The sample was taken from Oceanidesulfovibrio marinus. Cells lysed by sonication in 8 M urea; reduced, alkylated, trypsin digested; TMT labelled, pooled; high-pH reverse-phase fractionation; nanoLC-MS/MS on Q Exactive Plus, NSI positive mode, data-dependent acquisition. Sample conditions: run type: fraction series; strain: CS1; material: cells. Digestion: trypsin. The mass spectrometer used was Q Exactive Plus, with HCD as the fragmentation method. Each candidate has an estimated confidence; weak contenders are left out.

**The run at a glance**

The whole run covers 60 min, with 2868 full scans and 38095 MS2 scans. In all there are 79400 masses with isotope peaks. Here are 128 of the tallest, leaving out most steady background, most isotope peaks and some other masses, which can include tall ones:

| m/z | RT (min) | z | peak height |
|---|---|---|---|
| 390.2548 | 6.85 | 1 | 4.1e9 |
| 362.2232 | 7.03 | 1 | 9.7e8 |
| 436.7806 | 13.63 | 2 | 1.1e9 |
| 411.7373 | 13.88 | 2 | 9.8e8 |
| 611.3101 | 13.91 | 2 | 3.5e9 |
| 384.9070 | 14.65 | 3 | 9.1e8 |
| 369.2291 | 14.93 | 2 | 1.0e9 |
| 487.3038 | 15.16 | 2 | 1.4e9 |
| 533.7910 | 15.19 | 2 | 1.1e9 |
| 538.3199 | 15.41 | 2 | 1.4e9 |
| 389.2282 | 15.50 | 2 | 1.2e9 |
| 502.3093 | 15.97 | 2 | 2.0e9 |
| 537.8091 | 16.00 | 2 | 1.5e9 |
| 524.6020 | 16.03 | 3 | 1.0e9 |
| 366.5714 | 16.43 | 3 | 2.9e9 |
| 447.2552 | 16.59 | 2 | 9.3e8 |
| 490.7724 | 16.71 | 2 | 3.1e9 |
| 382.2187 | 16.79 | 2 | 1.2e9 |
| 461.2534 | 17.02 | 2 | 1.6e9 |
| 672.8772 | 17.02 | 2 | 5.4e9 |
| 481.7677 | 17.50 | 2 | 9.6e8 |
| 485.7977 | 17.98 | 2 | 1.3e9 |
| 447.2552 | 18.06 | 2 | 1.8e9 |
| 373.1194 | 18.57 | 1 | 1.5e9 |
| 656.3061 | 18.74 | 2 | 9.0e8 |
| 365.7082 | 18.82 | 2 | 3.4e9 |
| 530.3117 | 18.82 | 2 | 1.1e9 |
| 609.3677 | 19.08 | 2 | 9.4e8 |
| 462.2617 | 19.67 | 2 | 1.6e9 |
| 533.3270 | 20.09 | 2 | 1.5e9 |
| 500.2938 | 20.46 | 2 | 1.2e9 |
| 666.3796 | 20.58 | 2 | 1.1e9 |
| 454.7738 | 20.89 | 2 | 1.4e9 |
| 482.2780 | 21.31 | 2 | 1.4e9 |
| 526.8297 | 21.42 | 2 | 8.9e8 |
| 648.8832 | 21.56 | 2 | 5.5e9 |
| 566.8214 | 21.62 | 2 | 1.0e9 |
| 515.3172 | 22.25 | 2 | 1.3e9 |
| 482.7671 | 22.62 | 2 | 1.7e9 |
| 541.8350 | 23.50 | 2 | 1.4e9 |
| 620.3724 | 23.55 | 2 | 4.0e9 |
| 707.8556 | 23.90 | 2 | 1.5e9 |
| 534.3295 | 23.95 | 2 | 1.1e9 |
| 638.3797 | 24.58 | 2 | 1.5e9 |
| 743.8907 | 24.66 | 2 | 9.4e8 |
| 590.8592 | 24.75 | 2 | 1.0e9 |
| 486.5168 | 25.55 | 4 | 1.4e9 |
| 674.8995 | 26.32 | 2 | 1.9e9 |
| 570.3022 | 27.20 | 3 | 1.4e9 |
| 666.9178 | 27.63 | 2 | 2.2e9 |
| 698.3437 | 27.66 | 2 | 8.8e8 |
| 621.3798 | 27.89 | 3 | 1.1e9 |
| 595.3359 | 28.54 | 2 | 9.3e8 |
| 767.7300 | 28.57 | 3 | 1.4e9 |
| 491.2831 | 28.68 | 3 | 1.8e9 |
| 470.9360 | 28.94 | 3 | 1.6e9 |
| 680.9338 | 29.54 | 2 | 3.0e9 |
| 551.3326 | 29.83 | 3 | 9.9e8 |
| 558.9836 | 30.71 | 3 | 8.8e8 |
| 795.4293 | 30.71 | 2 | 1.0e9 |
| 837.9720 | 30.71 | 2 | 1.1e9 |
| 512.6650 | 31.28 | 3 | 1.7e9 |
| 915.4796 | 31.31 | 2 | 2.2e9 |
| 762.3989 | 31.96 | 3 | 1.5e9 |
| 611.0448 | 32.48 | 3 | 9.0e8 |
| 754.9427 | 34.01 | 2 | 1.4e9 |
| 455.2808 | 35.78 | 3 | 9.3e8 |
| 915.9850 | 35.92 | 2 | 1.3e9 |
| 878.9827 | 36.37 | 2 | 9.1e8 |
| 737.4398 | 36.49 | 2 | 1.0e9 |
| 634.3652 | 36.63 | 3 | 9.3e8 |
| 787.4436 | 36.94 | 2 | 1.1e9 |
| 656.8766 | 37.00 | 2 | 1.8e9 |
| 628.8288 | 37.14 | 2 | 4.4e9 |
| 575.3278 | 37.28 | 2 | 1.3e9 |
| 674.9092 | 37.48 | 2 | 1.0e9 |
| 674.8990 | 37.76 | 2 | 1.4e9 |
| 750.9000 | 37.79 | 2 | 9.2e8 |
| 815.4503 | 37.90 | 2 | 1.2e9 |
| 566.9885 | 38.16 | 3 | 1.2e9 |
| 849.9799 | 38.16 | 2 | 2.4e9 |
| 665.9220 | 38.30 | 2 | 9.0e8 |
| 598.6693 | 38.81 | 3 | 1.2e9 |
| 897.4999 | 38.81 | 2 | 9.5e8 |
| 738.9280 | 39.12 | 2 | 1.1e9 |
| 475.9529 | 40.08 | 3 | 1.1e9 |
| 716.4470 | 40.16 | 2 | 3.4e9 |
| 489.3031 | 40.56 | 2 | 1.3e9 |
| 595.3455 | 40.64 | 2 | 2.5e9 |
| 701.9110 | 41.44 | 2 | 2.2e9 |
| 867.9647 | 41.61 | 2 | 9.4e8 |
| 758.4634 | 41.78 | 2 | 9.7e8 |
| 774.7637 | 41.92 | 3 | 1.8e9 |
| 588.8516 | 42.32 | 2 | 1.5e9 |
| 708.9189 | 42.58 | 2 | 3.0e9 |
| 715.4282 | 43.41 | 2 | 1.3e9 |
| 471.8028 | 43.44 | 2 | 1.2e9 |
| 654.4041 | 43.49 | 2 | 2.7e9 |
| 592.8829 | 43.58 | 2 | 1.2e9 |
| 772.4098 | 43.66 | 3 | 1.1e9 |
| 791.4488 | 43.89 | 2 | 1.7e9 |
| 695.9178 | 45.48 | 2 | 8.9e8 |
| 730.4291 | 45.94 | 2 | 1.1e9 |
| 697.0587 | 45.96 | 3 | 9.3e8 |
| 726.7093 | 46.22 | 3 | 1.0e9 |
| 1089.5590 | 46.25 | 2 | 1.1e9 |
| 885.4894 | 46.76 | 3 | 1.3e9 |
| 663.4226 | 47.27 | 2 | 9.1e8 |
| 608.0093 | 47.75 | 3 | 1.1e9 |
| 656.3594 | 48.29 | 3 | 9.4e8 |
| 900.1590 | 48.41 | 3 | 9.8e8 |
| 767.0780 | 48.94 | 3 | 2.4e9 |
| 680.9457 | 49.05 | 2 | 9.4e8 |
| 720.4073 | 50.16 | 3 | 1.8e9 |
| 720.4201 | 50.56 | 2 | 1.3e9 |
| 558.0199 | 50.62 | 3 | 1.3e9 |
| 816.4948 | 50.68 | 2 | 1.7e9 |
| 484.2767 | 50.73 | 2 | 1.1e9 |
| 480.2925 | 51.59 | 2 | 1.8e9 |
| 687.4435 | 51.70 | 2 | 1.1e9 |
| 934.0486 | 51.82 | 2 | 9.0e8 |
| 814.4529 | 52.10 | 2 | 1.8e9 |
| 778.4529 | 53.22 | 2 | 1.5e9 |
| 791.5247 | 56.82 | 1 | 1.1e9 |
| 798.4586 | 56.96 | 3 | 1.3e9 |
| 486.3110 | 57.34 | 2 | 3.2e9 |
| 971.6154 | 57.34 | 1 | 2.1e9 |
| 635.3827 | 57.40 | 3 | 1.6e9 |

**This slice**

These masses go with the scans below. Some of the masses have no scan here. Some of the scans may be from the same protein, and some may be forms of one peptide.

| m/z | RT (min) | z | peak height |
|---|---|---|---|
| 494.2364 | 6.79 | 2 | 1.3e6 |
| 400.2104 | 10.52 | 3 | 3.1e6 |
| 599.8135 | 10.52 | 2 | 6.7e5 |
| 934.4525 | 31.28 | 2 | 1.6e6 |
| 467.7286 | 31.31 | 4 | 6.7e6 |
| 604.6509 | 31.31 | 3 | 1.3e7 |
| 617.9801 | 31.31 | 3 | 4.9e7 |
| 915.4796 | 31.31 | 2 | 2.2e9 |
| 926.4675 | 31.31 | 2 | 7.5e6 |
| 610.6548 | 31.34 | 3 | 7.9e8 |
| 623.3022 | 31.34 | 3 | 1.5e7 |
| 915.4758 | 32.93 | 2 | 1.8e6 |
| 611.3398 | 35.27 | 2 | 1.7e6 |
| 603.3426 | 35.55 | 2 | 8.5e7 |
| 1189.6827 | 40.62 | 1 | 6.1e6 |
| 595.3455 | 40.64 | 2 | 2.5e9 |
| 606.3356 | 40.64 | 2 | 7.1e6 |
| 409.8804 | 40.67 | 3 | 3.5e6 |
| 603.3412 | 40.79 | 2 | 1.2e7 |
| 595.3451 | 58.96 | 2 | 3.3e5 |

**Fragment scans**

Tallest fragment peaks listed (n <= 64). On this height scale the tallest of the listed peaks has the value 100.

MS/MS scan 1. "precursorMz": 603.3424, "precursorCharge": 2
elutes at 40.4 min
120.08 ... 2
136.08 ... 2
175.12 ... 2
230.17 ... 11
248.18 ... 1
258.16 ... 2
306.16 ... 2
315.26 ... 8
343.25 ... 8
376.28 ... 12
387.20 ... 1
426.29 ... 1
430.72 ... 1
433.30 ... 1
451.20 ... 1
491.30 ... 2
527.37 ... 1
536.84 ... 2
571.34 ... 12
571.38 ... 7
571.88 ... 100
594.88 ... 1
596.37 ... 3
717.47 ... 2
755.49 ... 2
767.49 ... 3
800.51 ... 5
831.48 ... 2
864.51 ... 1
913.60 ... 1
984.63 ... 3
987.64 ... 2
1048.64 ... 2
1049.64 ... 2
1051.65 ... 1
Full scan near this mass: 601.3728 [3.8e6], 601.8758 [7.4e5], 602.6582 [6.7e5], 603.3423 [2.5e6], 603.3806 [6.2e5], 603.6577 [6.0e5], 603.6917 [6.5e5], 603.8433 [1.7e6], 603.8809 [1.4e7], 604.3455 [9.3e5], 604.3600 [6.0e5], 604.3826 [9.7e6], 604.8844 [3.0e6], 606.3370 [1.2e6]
Matches:
1. [+229.1629]-LIAIDEM[+15.9949]R | 90%
Fragment matches:
571.34  precursor-CH4SO++
230.17  intact tag
343.25  b1
315.26  a1
755.49  b5
175.12  y1
258.16  y2-CH4SO
387.20  y3-CH4SO
451.20  y3
527.37  b3

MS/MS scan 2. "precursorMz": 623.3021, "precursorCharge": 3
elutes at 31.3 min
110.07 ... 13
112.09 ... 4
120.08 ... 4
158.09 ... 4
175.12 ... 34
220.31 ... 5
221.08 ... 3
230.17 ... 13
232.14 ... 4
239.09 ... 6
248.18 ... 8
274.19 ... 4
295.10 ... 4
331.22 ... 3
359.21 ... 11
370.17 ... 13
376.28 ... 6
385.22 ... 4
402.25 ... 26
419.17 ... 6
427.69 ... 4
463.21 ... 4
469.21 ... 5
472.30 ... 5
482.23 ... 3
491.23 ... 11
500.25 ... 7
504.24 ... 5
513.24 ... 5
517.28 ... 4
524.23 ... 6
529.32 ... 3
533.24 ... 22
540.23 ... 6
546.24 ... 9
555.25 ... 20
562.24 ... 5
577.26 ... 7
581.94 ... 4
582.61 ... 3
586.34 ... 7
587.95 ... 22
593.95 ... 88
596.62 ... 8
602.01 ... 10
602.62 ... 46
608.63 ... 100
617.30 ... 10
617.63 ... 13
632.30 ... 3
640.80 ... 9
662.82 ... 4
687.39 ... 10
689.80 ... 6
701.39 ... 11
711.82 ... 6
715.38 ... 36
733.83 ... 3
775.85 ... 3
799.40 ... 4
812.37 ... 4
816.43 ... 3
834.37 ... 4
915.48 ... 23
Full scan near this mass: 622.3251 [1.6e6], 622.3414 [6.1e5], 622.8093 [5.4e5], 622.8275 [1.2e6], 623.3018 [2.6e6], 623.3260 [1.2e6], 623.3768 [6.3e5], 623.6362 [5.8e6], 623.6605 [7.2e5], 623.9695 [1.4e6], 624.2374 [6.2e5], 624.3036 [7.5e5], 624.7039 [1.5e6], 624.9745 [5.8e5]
Matches:
1. [+229.1629]-ELGGEPTTDLADQVR plus a calcium ion in place of two protons (+37.947 Da), site not determined | 90%
Fragment matches:
715.38  b5
175.12  y1
402.25  y3
230.17  intact tag
617.63  precursor-NH3+++
701.39  y6
359.21  b1
617.30  precursor-H2O+++
687.39  a5
577.26  y10++
586.34  b4
500.25  y4-NH3
689.80  y13-H2O++
419.17  y7-NH3++
469.21  y8-H2O++
472.30  b2
274.19  y2
427.69  y7++
385.22  y3-NH3
517.28  y4
112.09  R-NH3 immonium
158.09  y1-NH3
529.32  b3
331.22  a1

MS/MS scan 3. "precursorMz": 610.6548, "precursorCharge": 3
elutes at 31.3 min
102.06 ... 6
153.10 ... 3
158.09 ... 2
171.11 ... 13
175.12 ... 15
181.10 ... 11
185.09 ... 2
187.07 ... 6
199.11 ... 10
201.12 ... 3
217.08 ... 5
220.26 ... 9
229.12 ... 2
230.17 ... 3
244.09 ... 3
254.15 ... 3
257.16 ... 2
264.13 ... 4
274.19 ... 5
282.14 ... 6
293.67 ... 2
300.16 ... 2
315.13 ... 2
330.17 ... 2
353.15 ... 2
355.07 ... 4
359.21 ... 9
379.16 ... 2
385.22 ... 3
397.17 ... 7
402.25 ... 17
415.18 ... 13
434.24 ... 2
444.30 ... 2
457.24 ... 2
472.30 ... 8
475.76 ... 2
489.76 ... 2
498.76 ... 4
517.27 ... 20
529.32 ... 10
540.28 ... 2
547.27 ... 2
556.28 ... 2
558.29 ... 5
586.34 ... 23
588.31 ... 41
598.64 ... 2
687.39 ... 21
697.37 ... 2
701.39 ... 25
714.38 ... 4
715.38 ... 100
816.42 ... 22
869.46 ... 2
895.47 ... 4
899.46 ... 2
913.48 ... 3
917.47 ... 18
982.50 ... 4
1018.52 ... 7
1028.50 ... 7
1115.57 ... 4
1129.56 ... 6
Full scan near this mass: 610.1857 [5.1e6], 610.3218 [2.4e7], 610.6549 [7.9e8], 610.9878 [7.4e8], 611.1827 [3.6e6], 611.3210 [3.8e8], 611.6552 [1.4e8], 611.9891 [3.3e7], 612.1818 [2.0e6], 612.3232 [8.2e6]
Compared with scan 2, this peptide measures about 37.94 Da lighter. The peaks in common include scan 2's b3, b4, b5, y1, y2, y3, y4 and y6. Shifted by that mass, divided by the ion's charge: that scan's y10++ to 558.29.
Matches:
1. [+229.1629]-ELGGEPTTDLADQVR | 99%
Fragment matches:
715.38  b5
588.31  y5
701.39  y6
586.34  b4
816.42  y7
687.39  a5
517.27  y4
917.47  y8
402.25  y3
175.12  y1
415.18  int. PTTD
171.11  int. LG
181.10  int. PT-H2O
529.32  b3
199.11  int. PT
359.21  b1
472.30  b2
1018.52  y9
102.06  E immonium
187.07  int. GE
1129.56  b9
282.14  int. PTT-H2O
558.29  y10++
274.19  y2
217.08  int. TD
895.47  b7-H2O
1115.57  y10
244.09  int. DQ
230.17  intact tag
913.48  b7
201.12  int. DL-CO
385.22  y3-NH3
444.30  a2
257.16  y2-NH3
330.17  int. TDL
300.16  int. PTT
158.09  y1-NH3
229.12  int. DL
697.37  b5-H2O
899.46  y8-H2O
315.13  int. ADQ

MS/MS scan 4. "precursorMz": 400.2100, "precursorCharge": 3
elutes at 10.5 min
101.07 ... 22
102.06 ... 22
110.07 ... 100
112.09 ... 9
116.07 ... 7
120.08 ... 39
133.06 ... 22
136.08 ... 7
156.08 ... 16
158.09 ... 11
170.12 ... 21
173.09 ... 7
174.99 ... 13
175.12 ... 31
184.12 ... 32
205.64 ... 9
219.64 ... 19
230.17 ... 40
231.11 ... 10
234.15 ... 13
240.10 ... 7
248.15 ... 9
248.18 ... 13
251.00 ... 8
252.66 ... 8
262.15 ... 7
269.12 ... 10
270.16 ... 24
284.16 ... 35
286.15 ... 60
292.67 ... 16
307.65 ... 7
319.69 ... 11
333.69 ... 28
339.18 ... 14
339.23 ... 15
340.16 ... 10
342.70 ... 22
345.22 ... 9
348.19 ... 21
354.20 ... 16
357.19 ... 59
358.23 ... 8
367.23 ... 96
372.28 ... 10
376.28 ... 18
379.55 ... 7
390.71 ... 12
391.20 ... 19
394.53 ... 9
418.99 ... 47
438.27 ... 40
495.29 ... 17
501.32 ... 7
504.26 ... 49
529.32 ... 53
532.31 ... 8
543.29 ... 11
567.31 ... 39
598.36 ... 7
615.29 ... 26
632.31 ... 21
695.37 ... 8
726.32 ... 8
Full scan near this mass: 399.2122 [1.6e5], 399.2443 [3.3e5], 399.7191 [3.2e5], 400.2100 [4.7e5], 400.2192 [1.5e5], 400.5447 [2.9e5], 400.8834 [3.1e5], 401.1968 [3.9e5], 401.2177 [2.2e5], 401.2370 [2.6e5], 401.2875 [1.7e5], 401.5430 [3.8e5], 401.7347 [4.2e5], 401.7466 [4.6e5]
Matches:
1. [+229.1629]-HAEQFAE[-18.0106]R | 90%
Fragment matches:
110.07  H immonium
367.23  b1
286.15  y2
357.19  y3
504.26  y4
230.17  intact tag
438.27  b2
120.08  F immonium
567.31  b3
284.16  b3++
184.12  b1++
175.12  y1
615.29  y5-NH3
102.06  E immonium
101.07  Q immonium
348.19  b4++
632.31  y5
219.64  b2++
339.23  a1
339.18  y3-H2O
158.09  y1-NH3
269.12  y2-NH3
340.16  y3-NH3
394.53  precursor-NH3+++
112.09  R-NH3 immonium
695.37  b4
307.65  y5-H2O++

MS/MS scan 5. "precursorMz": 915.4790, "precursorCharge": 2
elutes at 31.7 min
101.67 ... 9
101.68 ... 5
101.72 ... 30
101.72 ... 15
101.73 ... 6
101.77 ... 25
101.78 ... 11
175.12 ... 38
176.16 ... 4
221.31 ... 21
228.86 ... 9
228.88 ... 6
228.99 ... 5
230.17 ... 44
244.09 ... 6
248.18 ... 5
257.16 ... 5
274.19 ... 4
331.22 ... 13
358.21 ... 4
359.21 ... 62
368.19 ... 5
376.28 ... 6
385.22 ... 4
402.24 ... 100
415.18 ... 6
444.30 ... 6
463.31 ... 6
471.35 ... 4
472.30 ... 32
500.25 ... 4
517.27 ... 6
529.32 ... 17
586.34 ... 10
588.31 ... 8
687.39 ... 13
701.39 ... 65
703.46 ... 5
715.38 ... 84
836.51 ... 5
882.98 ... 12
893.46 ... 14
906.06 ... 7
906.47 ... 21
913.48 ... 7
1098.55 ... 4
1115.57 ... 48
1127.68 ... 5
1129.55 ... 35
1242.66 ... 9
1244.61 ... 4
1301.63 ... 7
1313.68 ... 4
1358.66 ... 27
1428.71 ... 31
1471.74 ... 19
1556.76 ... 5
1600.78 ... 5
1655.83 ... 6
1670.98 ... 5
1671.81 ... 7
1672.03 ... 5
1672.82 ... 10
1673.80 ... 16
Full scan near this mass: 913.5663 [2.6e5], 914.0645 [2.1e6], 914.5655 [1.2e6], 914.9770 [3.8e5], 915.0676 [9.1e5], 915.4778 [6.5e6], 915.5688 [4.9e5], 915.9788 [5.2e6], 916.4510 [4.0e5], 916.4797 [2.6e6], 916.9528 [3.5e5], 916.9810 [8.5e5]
The same neutral mass as scan 3, in a different charge state and at about the same time. The peaks in common include scan 3's b9, y1, y2, y3, y4, y5, y6 and y10.
Matches:
1. [+229.1629]-ELGGEPTTDLADQVR | 99%
Fragment matches:
402.24  y3
715.38  b5
701.39  y6
359.21  b1
1115.57  y10
230.17  intact tag
175.12  y1
1129.55  b9
472.30  b2
1428.71  b12
1358.66  y13
906.47  precursor-H2O++
1471.74  y14
529.32  b3
331.22  a1
687.39  a5
586.34  b4
588.31  y5
1301.63  y12
913.48  b7
517.27  y4
444.30  a2
1655.83  b14
415.18  int. PTTD
244.09  int. DQ
257.16  y2-NH3
1556.76  b13
274.19  y2
1313.68  b11
1244.61  y11
500.25  y4-NH3
385.22  y3-NH3
1098.55  y10-NH3

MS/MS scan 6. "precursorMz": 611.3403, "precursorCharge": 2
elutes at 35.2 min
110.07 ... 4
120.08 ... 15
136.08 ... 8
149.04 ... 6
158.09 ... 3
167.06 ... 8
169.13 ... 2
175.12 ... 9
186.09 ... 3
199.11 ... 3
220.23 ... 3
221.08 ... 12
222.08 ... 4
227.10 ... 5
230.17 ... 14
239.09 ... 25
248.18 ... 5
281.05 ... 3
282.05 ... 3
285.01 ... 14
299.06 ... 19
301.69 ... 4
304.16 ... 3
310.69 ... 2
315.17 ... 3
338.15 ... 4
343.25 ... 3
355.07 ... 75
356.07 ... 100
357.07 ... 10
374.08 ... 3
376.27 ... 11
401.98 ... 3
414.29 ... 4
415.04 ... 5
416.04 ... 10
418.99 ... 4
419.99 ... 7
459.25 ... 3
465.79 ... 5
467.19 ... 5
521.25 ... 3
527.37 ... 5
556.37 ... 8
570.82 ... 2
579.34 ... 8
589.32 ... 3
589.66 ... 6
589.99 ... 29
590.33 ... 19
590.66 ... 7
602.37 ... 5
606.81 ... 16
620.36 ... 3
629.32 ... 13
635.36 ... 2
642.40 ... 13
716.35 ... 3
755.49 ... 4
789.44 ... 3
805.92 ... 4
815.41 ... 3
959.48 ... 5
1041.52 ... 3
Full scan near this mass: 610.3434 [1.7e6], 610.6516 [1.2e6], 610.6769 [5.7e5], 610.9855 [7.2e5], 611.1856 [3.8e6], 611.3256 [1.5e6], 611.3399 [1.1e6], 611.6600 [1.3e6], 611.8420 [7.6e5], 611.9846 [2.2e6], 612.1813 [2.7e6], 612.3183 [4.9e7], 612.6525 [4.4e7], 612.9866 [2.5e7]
Matches:
1. [+229.1629]-LIAIDEM[+31.9898]R | 40%
Fragment matches:
230.17  intact tag
175.12  y1
467.19  y3
527.37  b3
338.15  y2
755.49  b5
343.25  b1
158.09  y1-NH3

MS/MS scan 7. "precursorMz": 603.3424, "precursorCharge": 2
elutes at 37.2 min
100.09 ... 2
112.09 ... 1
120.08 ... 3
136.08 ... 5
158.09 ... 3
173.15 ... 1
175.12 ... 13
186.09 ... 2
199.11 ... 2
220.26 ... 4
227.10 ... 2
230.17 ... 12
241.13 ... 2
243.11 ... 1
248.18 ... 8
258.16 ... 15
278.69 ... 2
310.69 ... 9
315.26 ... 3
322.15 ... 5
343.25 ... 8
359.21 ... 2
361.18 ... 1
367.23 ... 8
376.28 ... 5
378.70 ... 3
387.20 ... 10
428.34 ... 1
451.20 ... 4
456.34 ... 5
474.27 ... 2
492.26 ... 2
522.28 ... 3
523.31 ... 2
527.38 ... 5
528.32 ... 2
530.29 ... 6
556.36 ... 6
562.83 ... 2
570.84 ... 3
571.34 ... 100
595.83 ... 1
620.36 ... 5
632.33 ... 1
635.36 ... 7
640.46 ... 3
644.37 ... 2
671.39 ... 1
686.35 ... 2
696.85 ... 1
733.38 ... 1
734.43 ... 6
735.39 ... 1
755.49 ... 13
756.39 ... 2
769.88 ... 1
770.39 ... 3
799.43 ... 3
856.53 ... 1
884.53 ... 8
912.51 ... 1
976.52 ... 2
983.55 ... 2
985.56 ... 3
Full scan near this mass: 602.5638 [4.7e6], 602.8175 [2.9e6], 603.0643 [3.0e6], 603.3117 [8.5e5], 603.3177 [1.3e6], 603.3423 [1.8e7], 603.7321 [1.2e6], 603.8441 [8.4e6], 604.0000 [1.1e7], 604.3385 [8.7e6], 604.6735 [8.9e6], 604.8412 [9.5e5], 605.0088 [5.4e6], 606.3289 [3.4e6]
Same precursor as scan 1, but 3 min earlier. The peaks in common include that scan's b1, b3, b5, y1 and y3.
Matches:
1. [+229.1629]-LIAIDEM[+15.9949]R | 99%
Fragment matches:
571.34  precursor-CH4SO++
258.16  y2-CH4SO
175.12  y1
755.49  b5
230.17  intact tag
387.20  y3-CH4SO
884.53  b6
343.25  b1
456.34  b2
527.38  b3
322.15  y2
451.20  y3
640.46  b4
315.26  a1
158.09  y1-NH3
799.43  y7-CH4SO
686.35  y6-CH4SO
856.53  a6
112.09  R-NH3 immonium
428.34  a2
Further peaks fit a co-eluting peptide: [+229.1629]-EYLVGQGVDPM[+15.9949]K[+229.1629] (3+, m/z 604.00): y1 376.28, b2 522.28, y2 523.31, y3 620.36, b3 635.36, b4 734.43, y4 735.39, b7 976.52

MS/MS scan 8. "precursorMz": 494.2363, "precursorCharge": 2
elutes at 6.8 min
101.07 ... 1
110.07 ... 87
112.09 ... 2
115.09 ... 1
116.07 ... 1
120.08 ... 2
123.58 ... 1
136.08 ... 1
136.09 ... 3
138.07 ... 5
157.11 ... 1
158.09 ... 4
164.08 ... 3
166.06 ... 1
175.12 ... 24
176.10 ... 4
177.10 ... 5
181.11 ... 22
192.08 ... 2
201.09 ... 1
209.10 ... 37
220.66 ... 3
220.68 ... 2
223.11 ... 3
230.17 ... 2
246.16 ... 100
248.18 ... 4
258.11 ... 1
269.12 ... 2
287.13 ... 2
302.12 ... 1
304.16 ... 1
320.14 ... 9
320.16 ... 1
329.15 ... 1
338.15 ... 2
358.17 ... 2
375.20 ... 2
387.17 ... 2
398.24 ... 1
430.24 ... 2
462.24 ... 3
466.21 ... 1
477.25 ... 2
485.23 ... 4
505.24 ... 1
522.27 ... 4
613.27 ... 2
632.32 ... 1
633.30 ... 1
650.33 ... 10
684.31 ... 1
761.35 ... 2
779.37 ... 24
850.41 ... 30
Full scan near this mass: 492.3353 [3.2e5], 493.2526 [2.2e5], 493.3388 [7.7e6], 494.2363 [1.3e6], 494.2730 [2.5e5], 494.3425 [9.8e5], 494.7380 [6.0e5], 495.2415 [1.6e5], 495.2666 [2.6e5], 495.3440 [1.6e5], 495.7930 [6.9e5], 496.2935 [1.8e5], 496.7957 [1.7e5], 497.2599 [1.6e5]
Matches:
1. HAEQFAER | 99%
Fragment matches:
110.07  H immonium
209.10  b2
850.41  y7
175.12  y1
779.37  y6
181.11  a2
650.33  y5
320.14  b3-H2O
522.27  y4
485.23  precursor-H2O++
158.09  y1-NH3
120.08  F immonium
338.15  b3
375.20  y3
761.35  y6-H2O
287.13  y2-NH3
358.17  y3-NH3
112.09  R-NH3 immonium
613.27  b5
304.16  y2
329.15  int. AEQ
633.30  y5-NH3
466.21  b4
258.11  int. EQ
201.09  int. AE
684.31  b6
632.32  y5-H2O
101.07  Q immonium
505.24  y4-NH3
157.11  y1-H2O

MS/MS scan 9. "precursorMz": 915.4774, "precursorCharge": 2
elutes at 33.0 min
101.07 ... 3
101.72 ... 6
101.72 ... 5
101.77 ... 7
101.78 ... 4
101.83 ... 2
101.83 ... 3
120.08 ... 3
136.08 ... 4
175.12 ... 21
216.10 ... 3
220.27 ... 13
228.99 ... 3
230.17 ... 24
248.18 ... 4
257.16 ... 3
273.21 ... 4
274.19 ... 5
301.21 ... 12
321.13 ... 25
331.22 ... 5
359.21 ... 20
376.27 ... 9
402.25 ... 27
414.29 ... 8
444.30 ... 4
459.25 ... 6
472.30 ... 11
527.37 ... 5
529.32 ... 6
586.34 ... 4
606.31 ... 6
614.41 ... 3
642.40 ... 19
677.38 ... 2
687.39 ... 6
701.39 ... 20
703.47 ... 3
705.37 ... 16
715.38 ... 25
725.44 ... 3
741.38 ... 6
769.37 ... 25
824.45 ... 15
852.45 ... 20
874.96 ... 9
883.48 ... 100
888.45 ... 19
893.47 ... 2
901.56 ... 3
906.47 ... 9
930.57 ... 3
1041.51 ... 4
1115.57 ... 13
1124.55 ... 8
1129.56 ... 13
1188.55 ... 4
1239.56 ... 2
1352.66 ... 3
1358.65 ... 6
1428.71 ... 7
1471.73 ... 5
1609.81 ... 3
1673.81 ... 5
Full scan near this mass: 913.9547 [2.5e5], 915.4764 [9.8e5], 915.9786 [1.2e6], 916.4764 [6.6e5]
The same neutral mass as scan 3, in a different charge state, but 2 min later. Shared peaks include that scan's b4, b5, b9, y1, y2, y3, y6 and y10.
Matches:
1. [+229.1629]-ELGGEPTTDLADQVR | 99%
Fragment matches:
402.25  y3
715.38  b5
230.17  intact tag
175.12  y1
701.39  y6
359.21  b1
1129.56  b9
1115.57  y10
472.30  b2
906.47  precursor-H2O++
1428.71  b12
1358.65  y13
529.32  b3
687.39  a5
1471.73  y14
331.22  a1
274.19  y2
586.34  b4
444.30  a2
101.07  Q immonium
257.16  y2-NH3

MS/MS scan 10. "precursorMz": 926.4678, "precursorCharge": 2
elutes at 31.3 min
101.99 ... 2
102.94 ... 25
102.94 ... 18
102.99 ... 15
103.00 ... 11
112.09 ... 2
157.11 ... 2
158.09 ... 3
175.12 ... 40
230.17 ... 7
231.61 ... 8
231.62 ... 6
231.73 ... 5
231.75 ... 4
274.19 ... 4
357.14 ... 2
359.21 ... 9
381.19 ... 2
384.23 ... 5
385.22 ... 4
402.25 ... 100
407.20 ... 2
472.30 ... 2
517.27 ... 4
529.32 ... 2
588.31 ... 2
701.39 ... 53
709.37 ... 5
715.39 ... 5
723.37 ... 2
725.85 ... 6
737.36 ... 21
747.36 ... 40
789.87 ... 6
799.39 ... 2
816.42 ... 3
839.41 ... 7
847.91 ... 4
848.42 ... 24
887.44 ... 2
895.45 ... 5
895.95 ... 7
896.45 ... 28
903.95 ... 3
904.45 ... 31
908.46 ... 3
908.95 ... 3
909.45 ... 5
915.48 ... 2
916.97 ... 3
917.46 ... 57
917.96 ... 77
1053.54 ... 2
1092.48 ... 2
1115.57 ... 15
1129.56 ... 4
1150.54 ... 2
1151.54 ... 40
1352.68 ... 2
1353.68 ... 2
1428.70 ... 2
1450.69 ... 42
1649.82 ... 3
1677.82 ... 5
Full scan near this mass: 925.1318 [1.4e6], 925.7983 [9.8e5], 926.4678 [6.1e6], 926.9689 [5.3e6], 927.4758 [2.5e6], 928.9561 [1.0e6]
Against scan 5, this peptide measures about 21.98 Da heavier. The peaks in common include scan 5's b3, y1, y2, y3, y4, y5, y6 and y10. Moved by the same mass: that scan's b5 to 737.36, b9 to 1151.54, b12 to 1450.69, b14 to 1677.82.
Matches:
1. [+229.1629]-ELGGEPTTDLADQVR + a sodium ion in place of a proton (+21.982 Da) (site open) | 90%
Fragment matches:
402.25  y3
917.96  precursor-NH3++
917.46  y8
701.39  y6
1450.69  b12
747.36  y14++
1151.54  b9
175.12  y1
737.36  b5
1115.57  y10
359.21  b1
230.17  intact tag
384.23  y3-H2O
1677.82  b14
709.37  a5
274.19  y2
517.27  y4
385.22  y3-NH3
816.42  y7
158.09  y1-NH3
1649.82  a14
588.31  y5
799.39  y7-NH3
112.09  R-NH3 immonium
472.30  b2
157.11  y1-H2O
529.32  b3

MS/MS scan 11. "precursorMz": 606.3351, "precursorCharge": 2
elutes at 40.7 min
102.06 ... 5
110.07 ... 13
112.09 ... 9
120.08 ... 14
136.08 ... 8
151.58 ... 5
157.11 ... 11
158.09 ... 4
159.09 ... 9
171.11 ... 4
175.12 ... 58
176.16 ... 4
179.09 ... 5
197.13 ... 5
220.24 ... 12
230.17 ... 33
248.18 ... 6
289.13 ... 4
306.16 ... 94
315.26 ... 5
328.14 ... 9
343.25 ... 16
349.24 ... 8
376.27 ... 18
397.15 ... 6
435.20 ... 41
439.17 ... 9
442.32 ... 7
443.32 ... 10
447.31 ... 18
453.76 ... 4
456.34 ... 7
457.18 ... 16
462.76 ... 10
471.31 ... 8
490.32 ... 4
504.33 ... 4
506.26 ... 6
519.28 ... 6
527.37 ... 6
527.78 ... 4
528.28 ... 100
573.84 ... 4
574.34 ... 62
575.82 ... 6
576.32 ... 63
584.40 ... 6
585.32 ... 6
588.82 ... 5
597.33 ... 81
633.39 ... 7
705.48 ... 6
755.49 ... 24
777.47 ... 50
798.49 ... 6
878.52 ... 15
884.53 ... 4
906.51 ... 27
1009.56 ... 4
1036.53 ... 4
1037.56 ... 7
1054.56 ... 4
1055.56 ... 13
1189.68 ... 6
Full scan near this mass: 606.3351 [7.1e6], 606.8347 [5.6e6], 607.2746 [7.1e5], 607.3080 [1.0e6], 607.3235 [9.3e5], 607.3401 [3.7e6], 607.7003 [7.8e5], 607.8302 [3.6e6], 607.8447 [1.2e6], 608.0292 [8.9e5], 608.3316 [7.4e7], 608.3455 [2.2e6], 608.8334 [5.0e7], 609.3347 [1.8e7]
Against scan 1, the neutral mass is about 5.99 Da heavier. Recurring here: that scan's b1, b3 and y1.
Matches:
1. [+229.1629]-LIAIDEMR + a sodium ion in place of a proton (+21.982 Da) (site open) | 90%
Fragment matches:
306.16  y2
597.33  precursor-H2O++
175.12  y1
777.47  b5
435.20  y3
230.17  intact tag
906.51  b6
343.25  b1
878.52  a6
157.11  y1-H2O
112.09  R-NH3 immonium
1037.56  b7
456.34  b2
527.37  b3
315.26  a1
102.06  E immonium
158.09  y1-NH3
1009.56  a7
289.13  y2-NH3

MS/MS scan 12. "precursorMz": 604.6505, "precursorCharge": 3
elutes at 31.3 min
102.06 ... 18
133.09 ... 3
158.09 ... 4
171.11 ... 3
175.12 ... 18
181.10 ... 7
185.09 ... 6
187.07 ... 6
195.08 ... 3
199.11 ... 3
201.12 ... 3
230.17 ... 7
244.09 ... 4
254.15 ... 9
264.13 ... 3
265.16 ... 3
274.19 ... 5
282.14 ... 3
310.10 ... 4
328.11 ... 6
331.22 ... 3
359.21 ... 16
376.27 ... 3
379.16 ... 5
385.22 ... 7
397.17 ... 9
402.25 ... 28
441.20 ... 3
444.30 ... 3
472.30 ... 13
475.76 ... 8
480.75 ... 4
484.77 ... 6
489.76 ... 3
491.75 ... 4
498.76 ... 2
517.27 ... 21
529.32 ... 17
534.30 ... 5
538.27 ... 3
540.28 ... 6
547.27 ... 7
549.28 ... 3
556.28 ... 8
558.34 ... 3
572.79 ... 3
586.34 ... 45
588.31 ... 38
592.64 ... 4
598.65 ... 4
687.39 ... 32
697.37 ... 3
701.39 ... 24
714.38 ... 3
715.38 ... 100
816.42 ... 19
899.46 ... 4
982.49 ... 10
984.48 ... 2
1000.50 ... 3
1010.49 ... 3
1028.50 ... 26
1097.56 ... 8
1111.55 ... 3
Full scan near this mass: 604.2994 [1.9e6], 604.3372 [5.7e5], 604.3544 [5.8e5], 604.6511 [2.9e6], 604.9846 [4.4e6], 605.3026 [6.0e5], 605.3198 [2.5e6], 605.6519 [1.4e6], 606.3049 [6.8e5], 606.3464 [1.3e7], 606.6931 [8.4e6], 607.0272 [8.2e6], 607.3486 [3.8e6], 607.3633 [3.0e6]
Relative to scan 9, the neutral mass is about 18.01 Da lighter. Recurring here: scan 9's b2, b3, b4, b5, y1, y2, y3 and y6. Moved by the same mass: that scan's b9 to 1111.55, y10 to 1097.56.
Matches:
1. [+229.1629]-ELGGEPTT[-18.0106]DLADQVR | 80%
2. [+229.1629]-ELGGEPT[-18.0106]TDLADQVR | 10%
The peaks do not settle the modification site.
Fragment matches for the leading candidate:
715.38  b5
586.34  b4
588.31  y5
687.39  a5
402.25  y3
701.39  y6
517.27  y4
816.42  y7
102.06  E immonium
175.12  y1
529.32  b3
359.21  b1
472.30  b2
982.49  y9-H2O
397.17  int. PTT[-18.0106]D
1097.56  y10
181.10  int. PT-H2O
385.22  y3-NH3
230.17  intact tag
540.28  y10-H2O++
185.09  int. TT[-18.0106]
187.07  int. GE
274.19  y2
158.09  y1-NH3
899.46  y8
491.75  y9-H2O++
244.09  int. DQ
598.65  precursor-H2O+++
171.11  int. LG
697.37  b5-H2O
549.28  y10++
558.34  a4
282.14  int. PTT[-18.0106]
264.13  int. PTT[-18.0106]-H2O
1000.50  y9
331.22  a1
199.11  int. PT
444.30  a2
1111.55  b9

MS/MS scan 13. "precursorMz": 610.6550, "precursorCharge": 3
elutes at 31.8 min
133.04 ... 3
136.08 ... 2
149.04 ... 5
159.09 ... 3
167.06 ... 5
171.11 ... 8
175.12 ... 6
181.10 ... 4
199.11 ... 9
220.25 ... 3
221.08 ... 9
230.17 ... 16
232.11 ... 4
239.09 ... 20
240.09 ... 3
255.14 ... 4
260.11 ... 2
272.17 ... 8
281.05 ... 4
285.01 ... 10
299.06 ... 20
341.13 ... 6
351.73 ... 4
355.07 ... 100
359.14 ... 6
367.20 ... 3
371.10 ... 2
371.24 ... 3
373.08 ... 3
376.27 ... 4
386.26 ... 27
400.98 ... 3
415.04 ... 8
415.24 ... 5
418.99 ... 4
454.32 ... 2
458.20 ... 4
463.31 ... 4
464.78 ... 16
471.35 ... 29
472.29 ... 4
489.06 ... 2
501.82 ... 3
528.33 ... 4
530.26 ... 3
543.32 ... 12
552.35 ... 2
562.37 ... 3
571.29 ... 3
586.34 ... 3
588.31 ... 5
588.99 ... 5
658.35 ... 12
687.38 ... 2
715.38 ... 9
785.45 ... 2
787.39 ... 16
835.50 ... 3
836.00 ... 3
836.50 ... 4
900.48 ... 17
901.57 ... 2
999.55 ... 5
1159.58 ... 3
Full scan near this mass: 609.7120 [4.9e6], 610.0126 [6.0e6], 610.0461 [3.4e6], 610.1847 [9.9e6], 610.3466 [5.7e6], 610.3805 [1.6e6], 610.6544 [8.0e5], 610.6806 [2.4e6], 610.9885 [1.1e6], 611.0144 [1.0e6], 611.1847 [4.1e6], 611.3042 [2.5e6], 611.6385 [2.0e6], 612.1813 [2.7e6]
Same neutral mass as scan 5, at another charge and at about the same time. Recurring here: that scan's b4, b5, y1 and y5.
Matches:
1. [+229.1629]-ELGGEPTTDLADQVR | 90%
Fragment matches:
230.17  intact tag
715.38  b5
175.12  y1
588.31  y5
586.34  b4
687.38  a5

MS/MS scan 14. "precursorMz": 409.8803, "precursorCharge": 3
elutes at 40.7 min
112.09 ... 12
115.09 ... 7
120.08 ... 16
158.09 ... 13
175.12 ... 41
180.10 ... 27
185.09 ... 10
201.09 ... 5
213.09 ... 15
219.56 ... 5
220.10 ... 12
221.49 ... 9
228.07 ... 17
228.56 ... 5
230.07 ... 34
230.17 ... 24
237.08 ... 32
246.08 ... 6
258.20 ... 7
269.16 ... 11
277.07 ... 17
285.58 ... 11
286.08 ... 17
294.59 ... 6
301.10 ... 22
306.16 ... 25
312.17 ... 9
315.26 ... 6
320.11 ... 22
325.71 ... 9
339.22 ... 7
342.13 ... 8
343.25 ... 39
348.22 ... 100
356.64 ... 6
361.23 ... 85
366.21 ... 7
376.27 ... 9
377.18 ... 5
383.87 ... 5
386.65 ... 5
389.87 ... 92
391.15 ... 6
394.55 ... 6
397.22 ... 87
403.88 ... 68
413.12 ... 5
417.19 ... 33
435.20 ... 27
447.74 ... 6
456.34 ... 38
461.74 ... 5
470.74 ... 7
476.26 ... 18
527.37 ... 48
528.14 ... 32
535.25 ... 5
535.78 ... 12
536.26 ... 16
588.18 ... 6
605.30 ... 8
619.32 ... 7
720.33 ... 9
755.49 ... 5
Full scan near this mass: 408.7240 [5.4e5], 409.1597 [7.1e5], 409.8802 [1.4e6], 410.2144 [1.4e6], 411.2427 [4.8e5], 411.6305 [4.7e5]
Relative to scan 11, this peptide measures about 15.96 Da heavier. Shared peaks include that scan's b1, b2, b3, y1, y2 and y3.
Matches:
1. [+229.1629]-LIAIDEMR with a calcium ion in place of two protons (+37.947 Da) (unlocalised) | 90%
Fragment matches:
403.88  precursor-H2O+++
527.37  b3
175.12  y1
343.25  b1
456.34  b2
417.19  y3-H2O
435.20  y3
306.16  y2
230.17  intact tag
286.08  y4-NH3++
158.09  y1-NH3
112.09  R-NH3 immonium
285.58  y4-H2O++
342.13  y5-H2O++
294.59  y4++
588.18  y4
315.26  a1
386.65  y6++

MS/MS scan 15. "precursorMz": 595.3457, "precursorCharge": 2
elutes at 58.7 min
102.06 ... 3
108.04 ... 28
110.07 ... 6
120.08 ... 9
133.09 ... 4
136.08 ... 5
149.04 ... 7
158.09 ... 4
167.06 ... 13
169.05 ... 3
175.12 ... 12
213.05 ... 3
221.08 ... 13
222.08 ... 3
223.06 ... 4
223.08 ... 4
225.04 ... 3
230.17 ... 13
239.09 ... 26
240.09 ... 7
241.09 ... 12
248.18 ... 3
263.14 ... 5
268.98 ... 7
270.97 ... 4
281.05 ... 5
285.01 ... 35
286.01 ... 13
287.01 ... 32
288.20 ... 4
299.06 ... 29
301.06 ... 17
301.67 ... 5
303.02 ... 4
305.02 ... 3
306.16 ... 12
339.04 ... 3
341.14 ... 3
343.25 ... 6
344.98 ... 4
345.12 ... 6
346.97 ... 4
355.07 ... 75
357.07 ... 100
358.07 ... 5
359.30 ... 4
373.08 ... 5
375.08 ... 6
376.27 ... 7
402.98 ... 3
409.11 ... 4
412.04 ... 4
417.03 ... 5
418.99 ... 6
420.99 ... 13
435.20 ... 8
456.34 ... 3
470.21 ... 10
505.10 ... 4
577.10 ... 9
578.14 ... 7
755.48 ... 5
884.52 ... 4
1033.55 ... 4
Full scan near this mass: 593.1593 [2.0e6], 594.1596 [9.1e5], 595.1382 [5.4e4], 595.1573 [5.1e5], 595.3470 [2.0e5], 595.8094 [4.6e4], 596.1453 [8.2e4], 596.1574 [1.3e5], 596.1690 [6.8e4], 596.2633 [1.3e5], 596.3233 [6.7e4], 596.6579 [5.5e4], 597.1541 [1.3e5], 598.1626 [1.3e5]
Relative to scan 1, this peptide measures about 15.99 Da lighter. Recurring here: scan 1's b1, b5 and y1. Moved by the same mass: scan 1's y3 to 435.20.
Matches:
1. [+229.1629]-LIAIDEMR | 90%
Fragment matches:
230.17  intact tag
306.16  y2
175.12  y1
435.20  y3
343.25  b1
755.48  b5
884.52  b6
158.09  y1-NH3
456.34  b2
102.06  E immonium

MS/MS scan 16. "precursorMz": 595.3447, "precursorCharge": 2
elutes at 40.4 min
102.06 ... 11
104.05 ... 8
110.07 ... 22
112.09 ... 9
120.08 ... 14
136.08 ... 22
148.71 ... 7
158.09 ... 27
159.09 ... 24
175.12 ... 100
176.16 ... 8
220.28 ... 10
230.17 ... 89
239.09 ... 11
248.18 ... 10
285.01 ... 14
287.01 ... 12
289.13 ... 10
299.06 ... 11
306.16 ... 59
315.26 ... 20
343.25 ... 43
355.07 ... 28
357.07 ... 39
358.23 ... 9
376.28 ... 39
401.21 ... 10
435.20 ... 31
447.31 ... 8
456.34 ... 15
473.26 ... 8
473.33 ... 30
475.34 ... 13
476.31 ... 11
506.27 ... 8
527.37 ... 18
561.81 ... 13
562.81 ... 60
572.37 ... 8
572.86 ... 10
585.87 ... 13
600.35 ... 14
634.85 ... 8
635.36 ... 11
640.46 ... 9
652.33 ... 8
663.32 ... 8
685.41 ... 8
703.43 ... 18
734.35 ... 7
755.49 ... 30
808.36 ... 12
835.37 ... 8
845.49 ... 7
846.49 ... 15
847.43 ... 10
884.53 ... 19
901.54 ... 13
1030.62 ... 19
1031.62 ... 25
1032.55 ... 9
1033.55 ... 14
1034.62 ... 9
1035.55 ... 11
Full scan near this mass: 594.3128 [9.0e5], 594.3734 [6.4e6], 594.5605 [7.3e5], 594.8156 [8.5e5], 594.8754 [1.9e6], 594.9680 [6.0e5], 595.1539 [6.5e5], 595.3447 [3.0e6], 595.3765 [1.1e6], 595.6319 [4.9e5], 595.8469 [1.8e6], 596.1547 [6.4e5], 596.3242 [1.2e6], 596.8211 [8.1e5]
The same precursor as scan 15, but 18 min earlier. The peaks in common include scan 15's b1, b2, b5, b6, y1, y2 and y3.
Matches:
1. [+229.1629]-LIAIDEMR | 99%
Fragment matches:
175.12  y1
230.17  intact tag
306.16  y2
343.25  b1
435.20  y3
755.49  b5
158.09  y1-NH3
315.26  a1
884.53  b6
527.37  b3
456.34  b2
102.06  E immonium
847.43  y7
289.13  y2-NH3
112.09  R-NH3 immonium
640.46  b4
104.05  M immonium
734.35  y6

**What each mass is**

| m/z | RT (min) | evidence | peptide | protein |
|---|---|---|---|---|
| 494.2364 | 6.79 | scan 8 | HAEQFAER | Bacterioferritin (A0A6P1ZEG7) |
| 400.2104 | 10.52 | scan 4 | [+229.1629]-HAEQFAE[-18.0106]R | Bacterioferritin (A0A6P1ZEG7) |
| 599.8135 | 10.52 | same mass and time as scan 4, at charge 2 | [+229.1629]-HAEQFAE[-18.0106]R | Bacterioferritin (A0A6P1ZEG7) |
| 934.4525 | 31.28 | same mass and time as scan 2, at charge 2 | [+229.1629]-ELGGEPTTDLADQVR with a calcium ion in place of two protons (+37.947 Da) (unlocalised) | Bacterioferritin (A0A6P1ZEG7) |
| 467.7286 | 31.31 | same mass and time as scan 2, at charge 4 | [+229.1629]-ELGGEPTTDLADQVR + a calcium ion in place of two protons (+37.947 Da) (site open) | Bacterioferritin (A0A6P1ZEG7) |
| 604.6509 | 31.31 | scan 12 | [+229.1629]-ELGGEPTT[-18.0106]DLADQVR (site uncertain) | Bacterioferritin (A0A6P1ZEG7) |
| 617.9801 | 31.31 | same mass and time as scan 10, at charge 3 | [+229.1629]-ELGGEPTTDLADQVR, carrying a sodium ion in place of a proton (+21.982 Da) at an undetermined site | Bacterioferritin (A0A6P1ZEG7) |
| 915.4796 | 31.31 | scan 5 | [+229.1629]-ELGGEPTTDLADQVR | Bacterioferritin (A0A6P1ZEG7) |
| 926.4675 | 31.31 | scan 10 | [+229.1629]-ELGGEPTTDLADQVR and a sodium ion in place of a proton (+21.982 Da), position not fixed by the fragments | Bacterioferritin (A0A6P1ZEG7) |
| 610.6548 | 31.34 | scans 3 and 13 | [+229.1629]-ELGGEPTTDLADQVR | Bacterioferritin (A0A6P1ZEG7) |
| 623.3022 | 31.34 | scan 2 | [+229.1629]-ELGGEPTTDLADQVR and a calcium ion in place of two protons (+37.947 Da), position not fixed by the fragments | Bacterioferritin (A0A6P1ZEG7) |
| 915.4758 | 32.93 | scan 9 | [+229.1629]-ELGGEPTTDLADQVR | Bacterioferritin (A0A6P1ZEG7) |
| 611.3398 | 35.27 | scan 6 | [+229.1629]-LIAIDEM[+31.9898]R (only a guess) | Bacterioferritin (A0A6P1ZEG7), if the peptide is right |
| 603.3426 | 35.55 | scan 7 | [+229.1629]-LIAIDEM[+15.9949]R | Bacterioferritin (A0A6P1ZEG7) |
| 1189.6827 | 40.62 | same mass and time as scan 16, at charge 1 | [+229.1629]-LIAIDEMR | Bacterioferritin (A0A6P1ZEG7) |
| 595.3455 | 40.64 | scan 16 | [+229.1629]-LIAIDEMR | Bacterioferritin (A0A6P1ZEG7) |
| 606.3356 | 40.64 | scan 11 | [+229.1629]-LIAIDEMR and a sodium ion in place of a proton (+21.982 Da), position not fixed by the fragments | Bacterioferritin (A0A6P1ZEG7) |
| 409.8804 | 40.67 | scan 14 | [+229.1629]-LIAIDEMR + a calcium ion in place of two protons (+37.947 Da) (site open) | Bacterioferritin (A0A6P1ZEG7) |
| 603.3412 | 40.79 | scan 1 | [+229.1629]-LIAIDEM[+15.9949]R | Bacterioferritin (A0A6P1ZEG7) |
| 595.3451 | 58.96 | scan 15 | [+229.1629]-LIAIDEMR | Bacterioferritin (A0A6P1ZEG7) |

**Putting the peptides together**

- Scans 1, 2, 3, 4, 5, 7, 8, 9, 10, 11, 12, 13, 14, 15 and 16: 3 peptides of Bacterioferritin (DQK91_16975, A0A6P1ZEG7). These scans cover residues 49-64 and 67-81 of its 176 residues. Scan 6 may belong here too.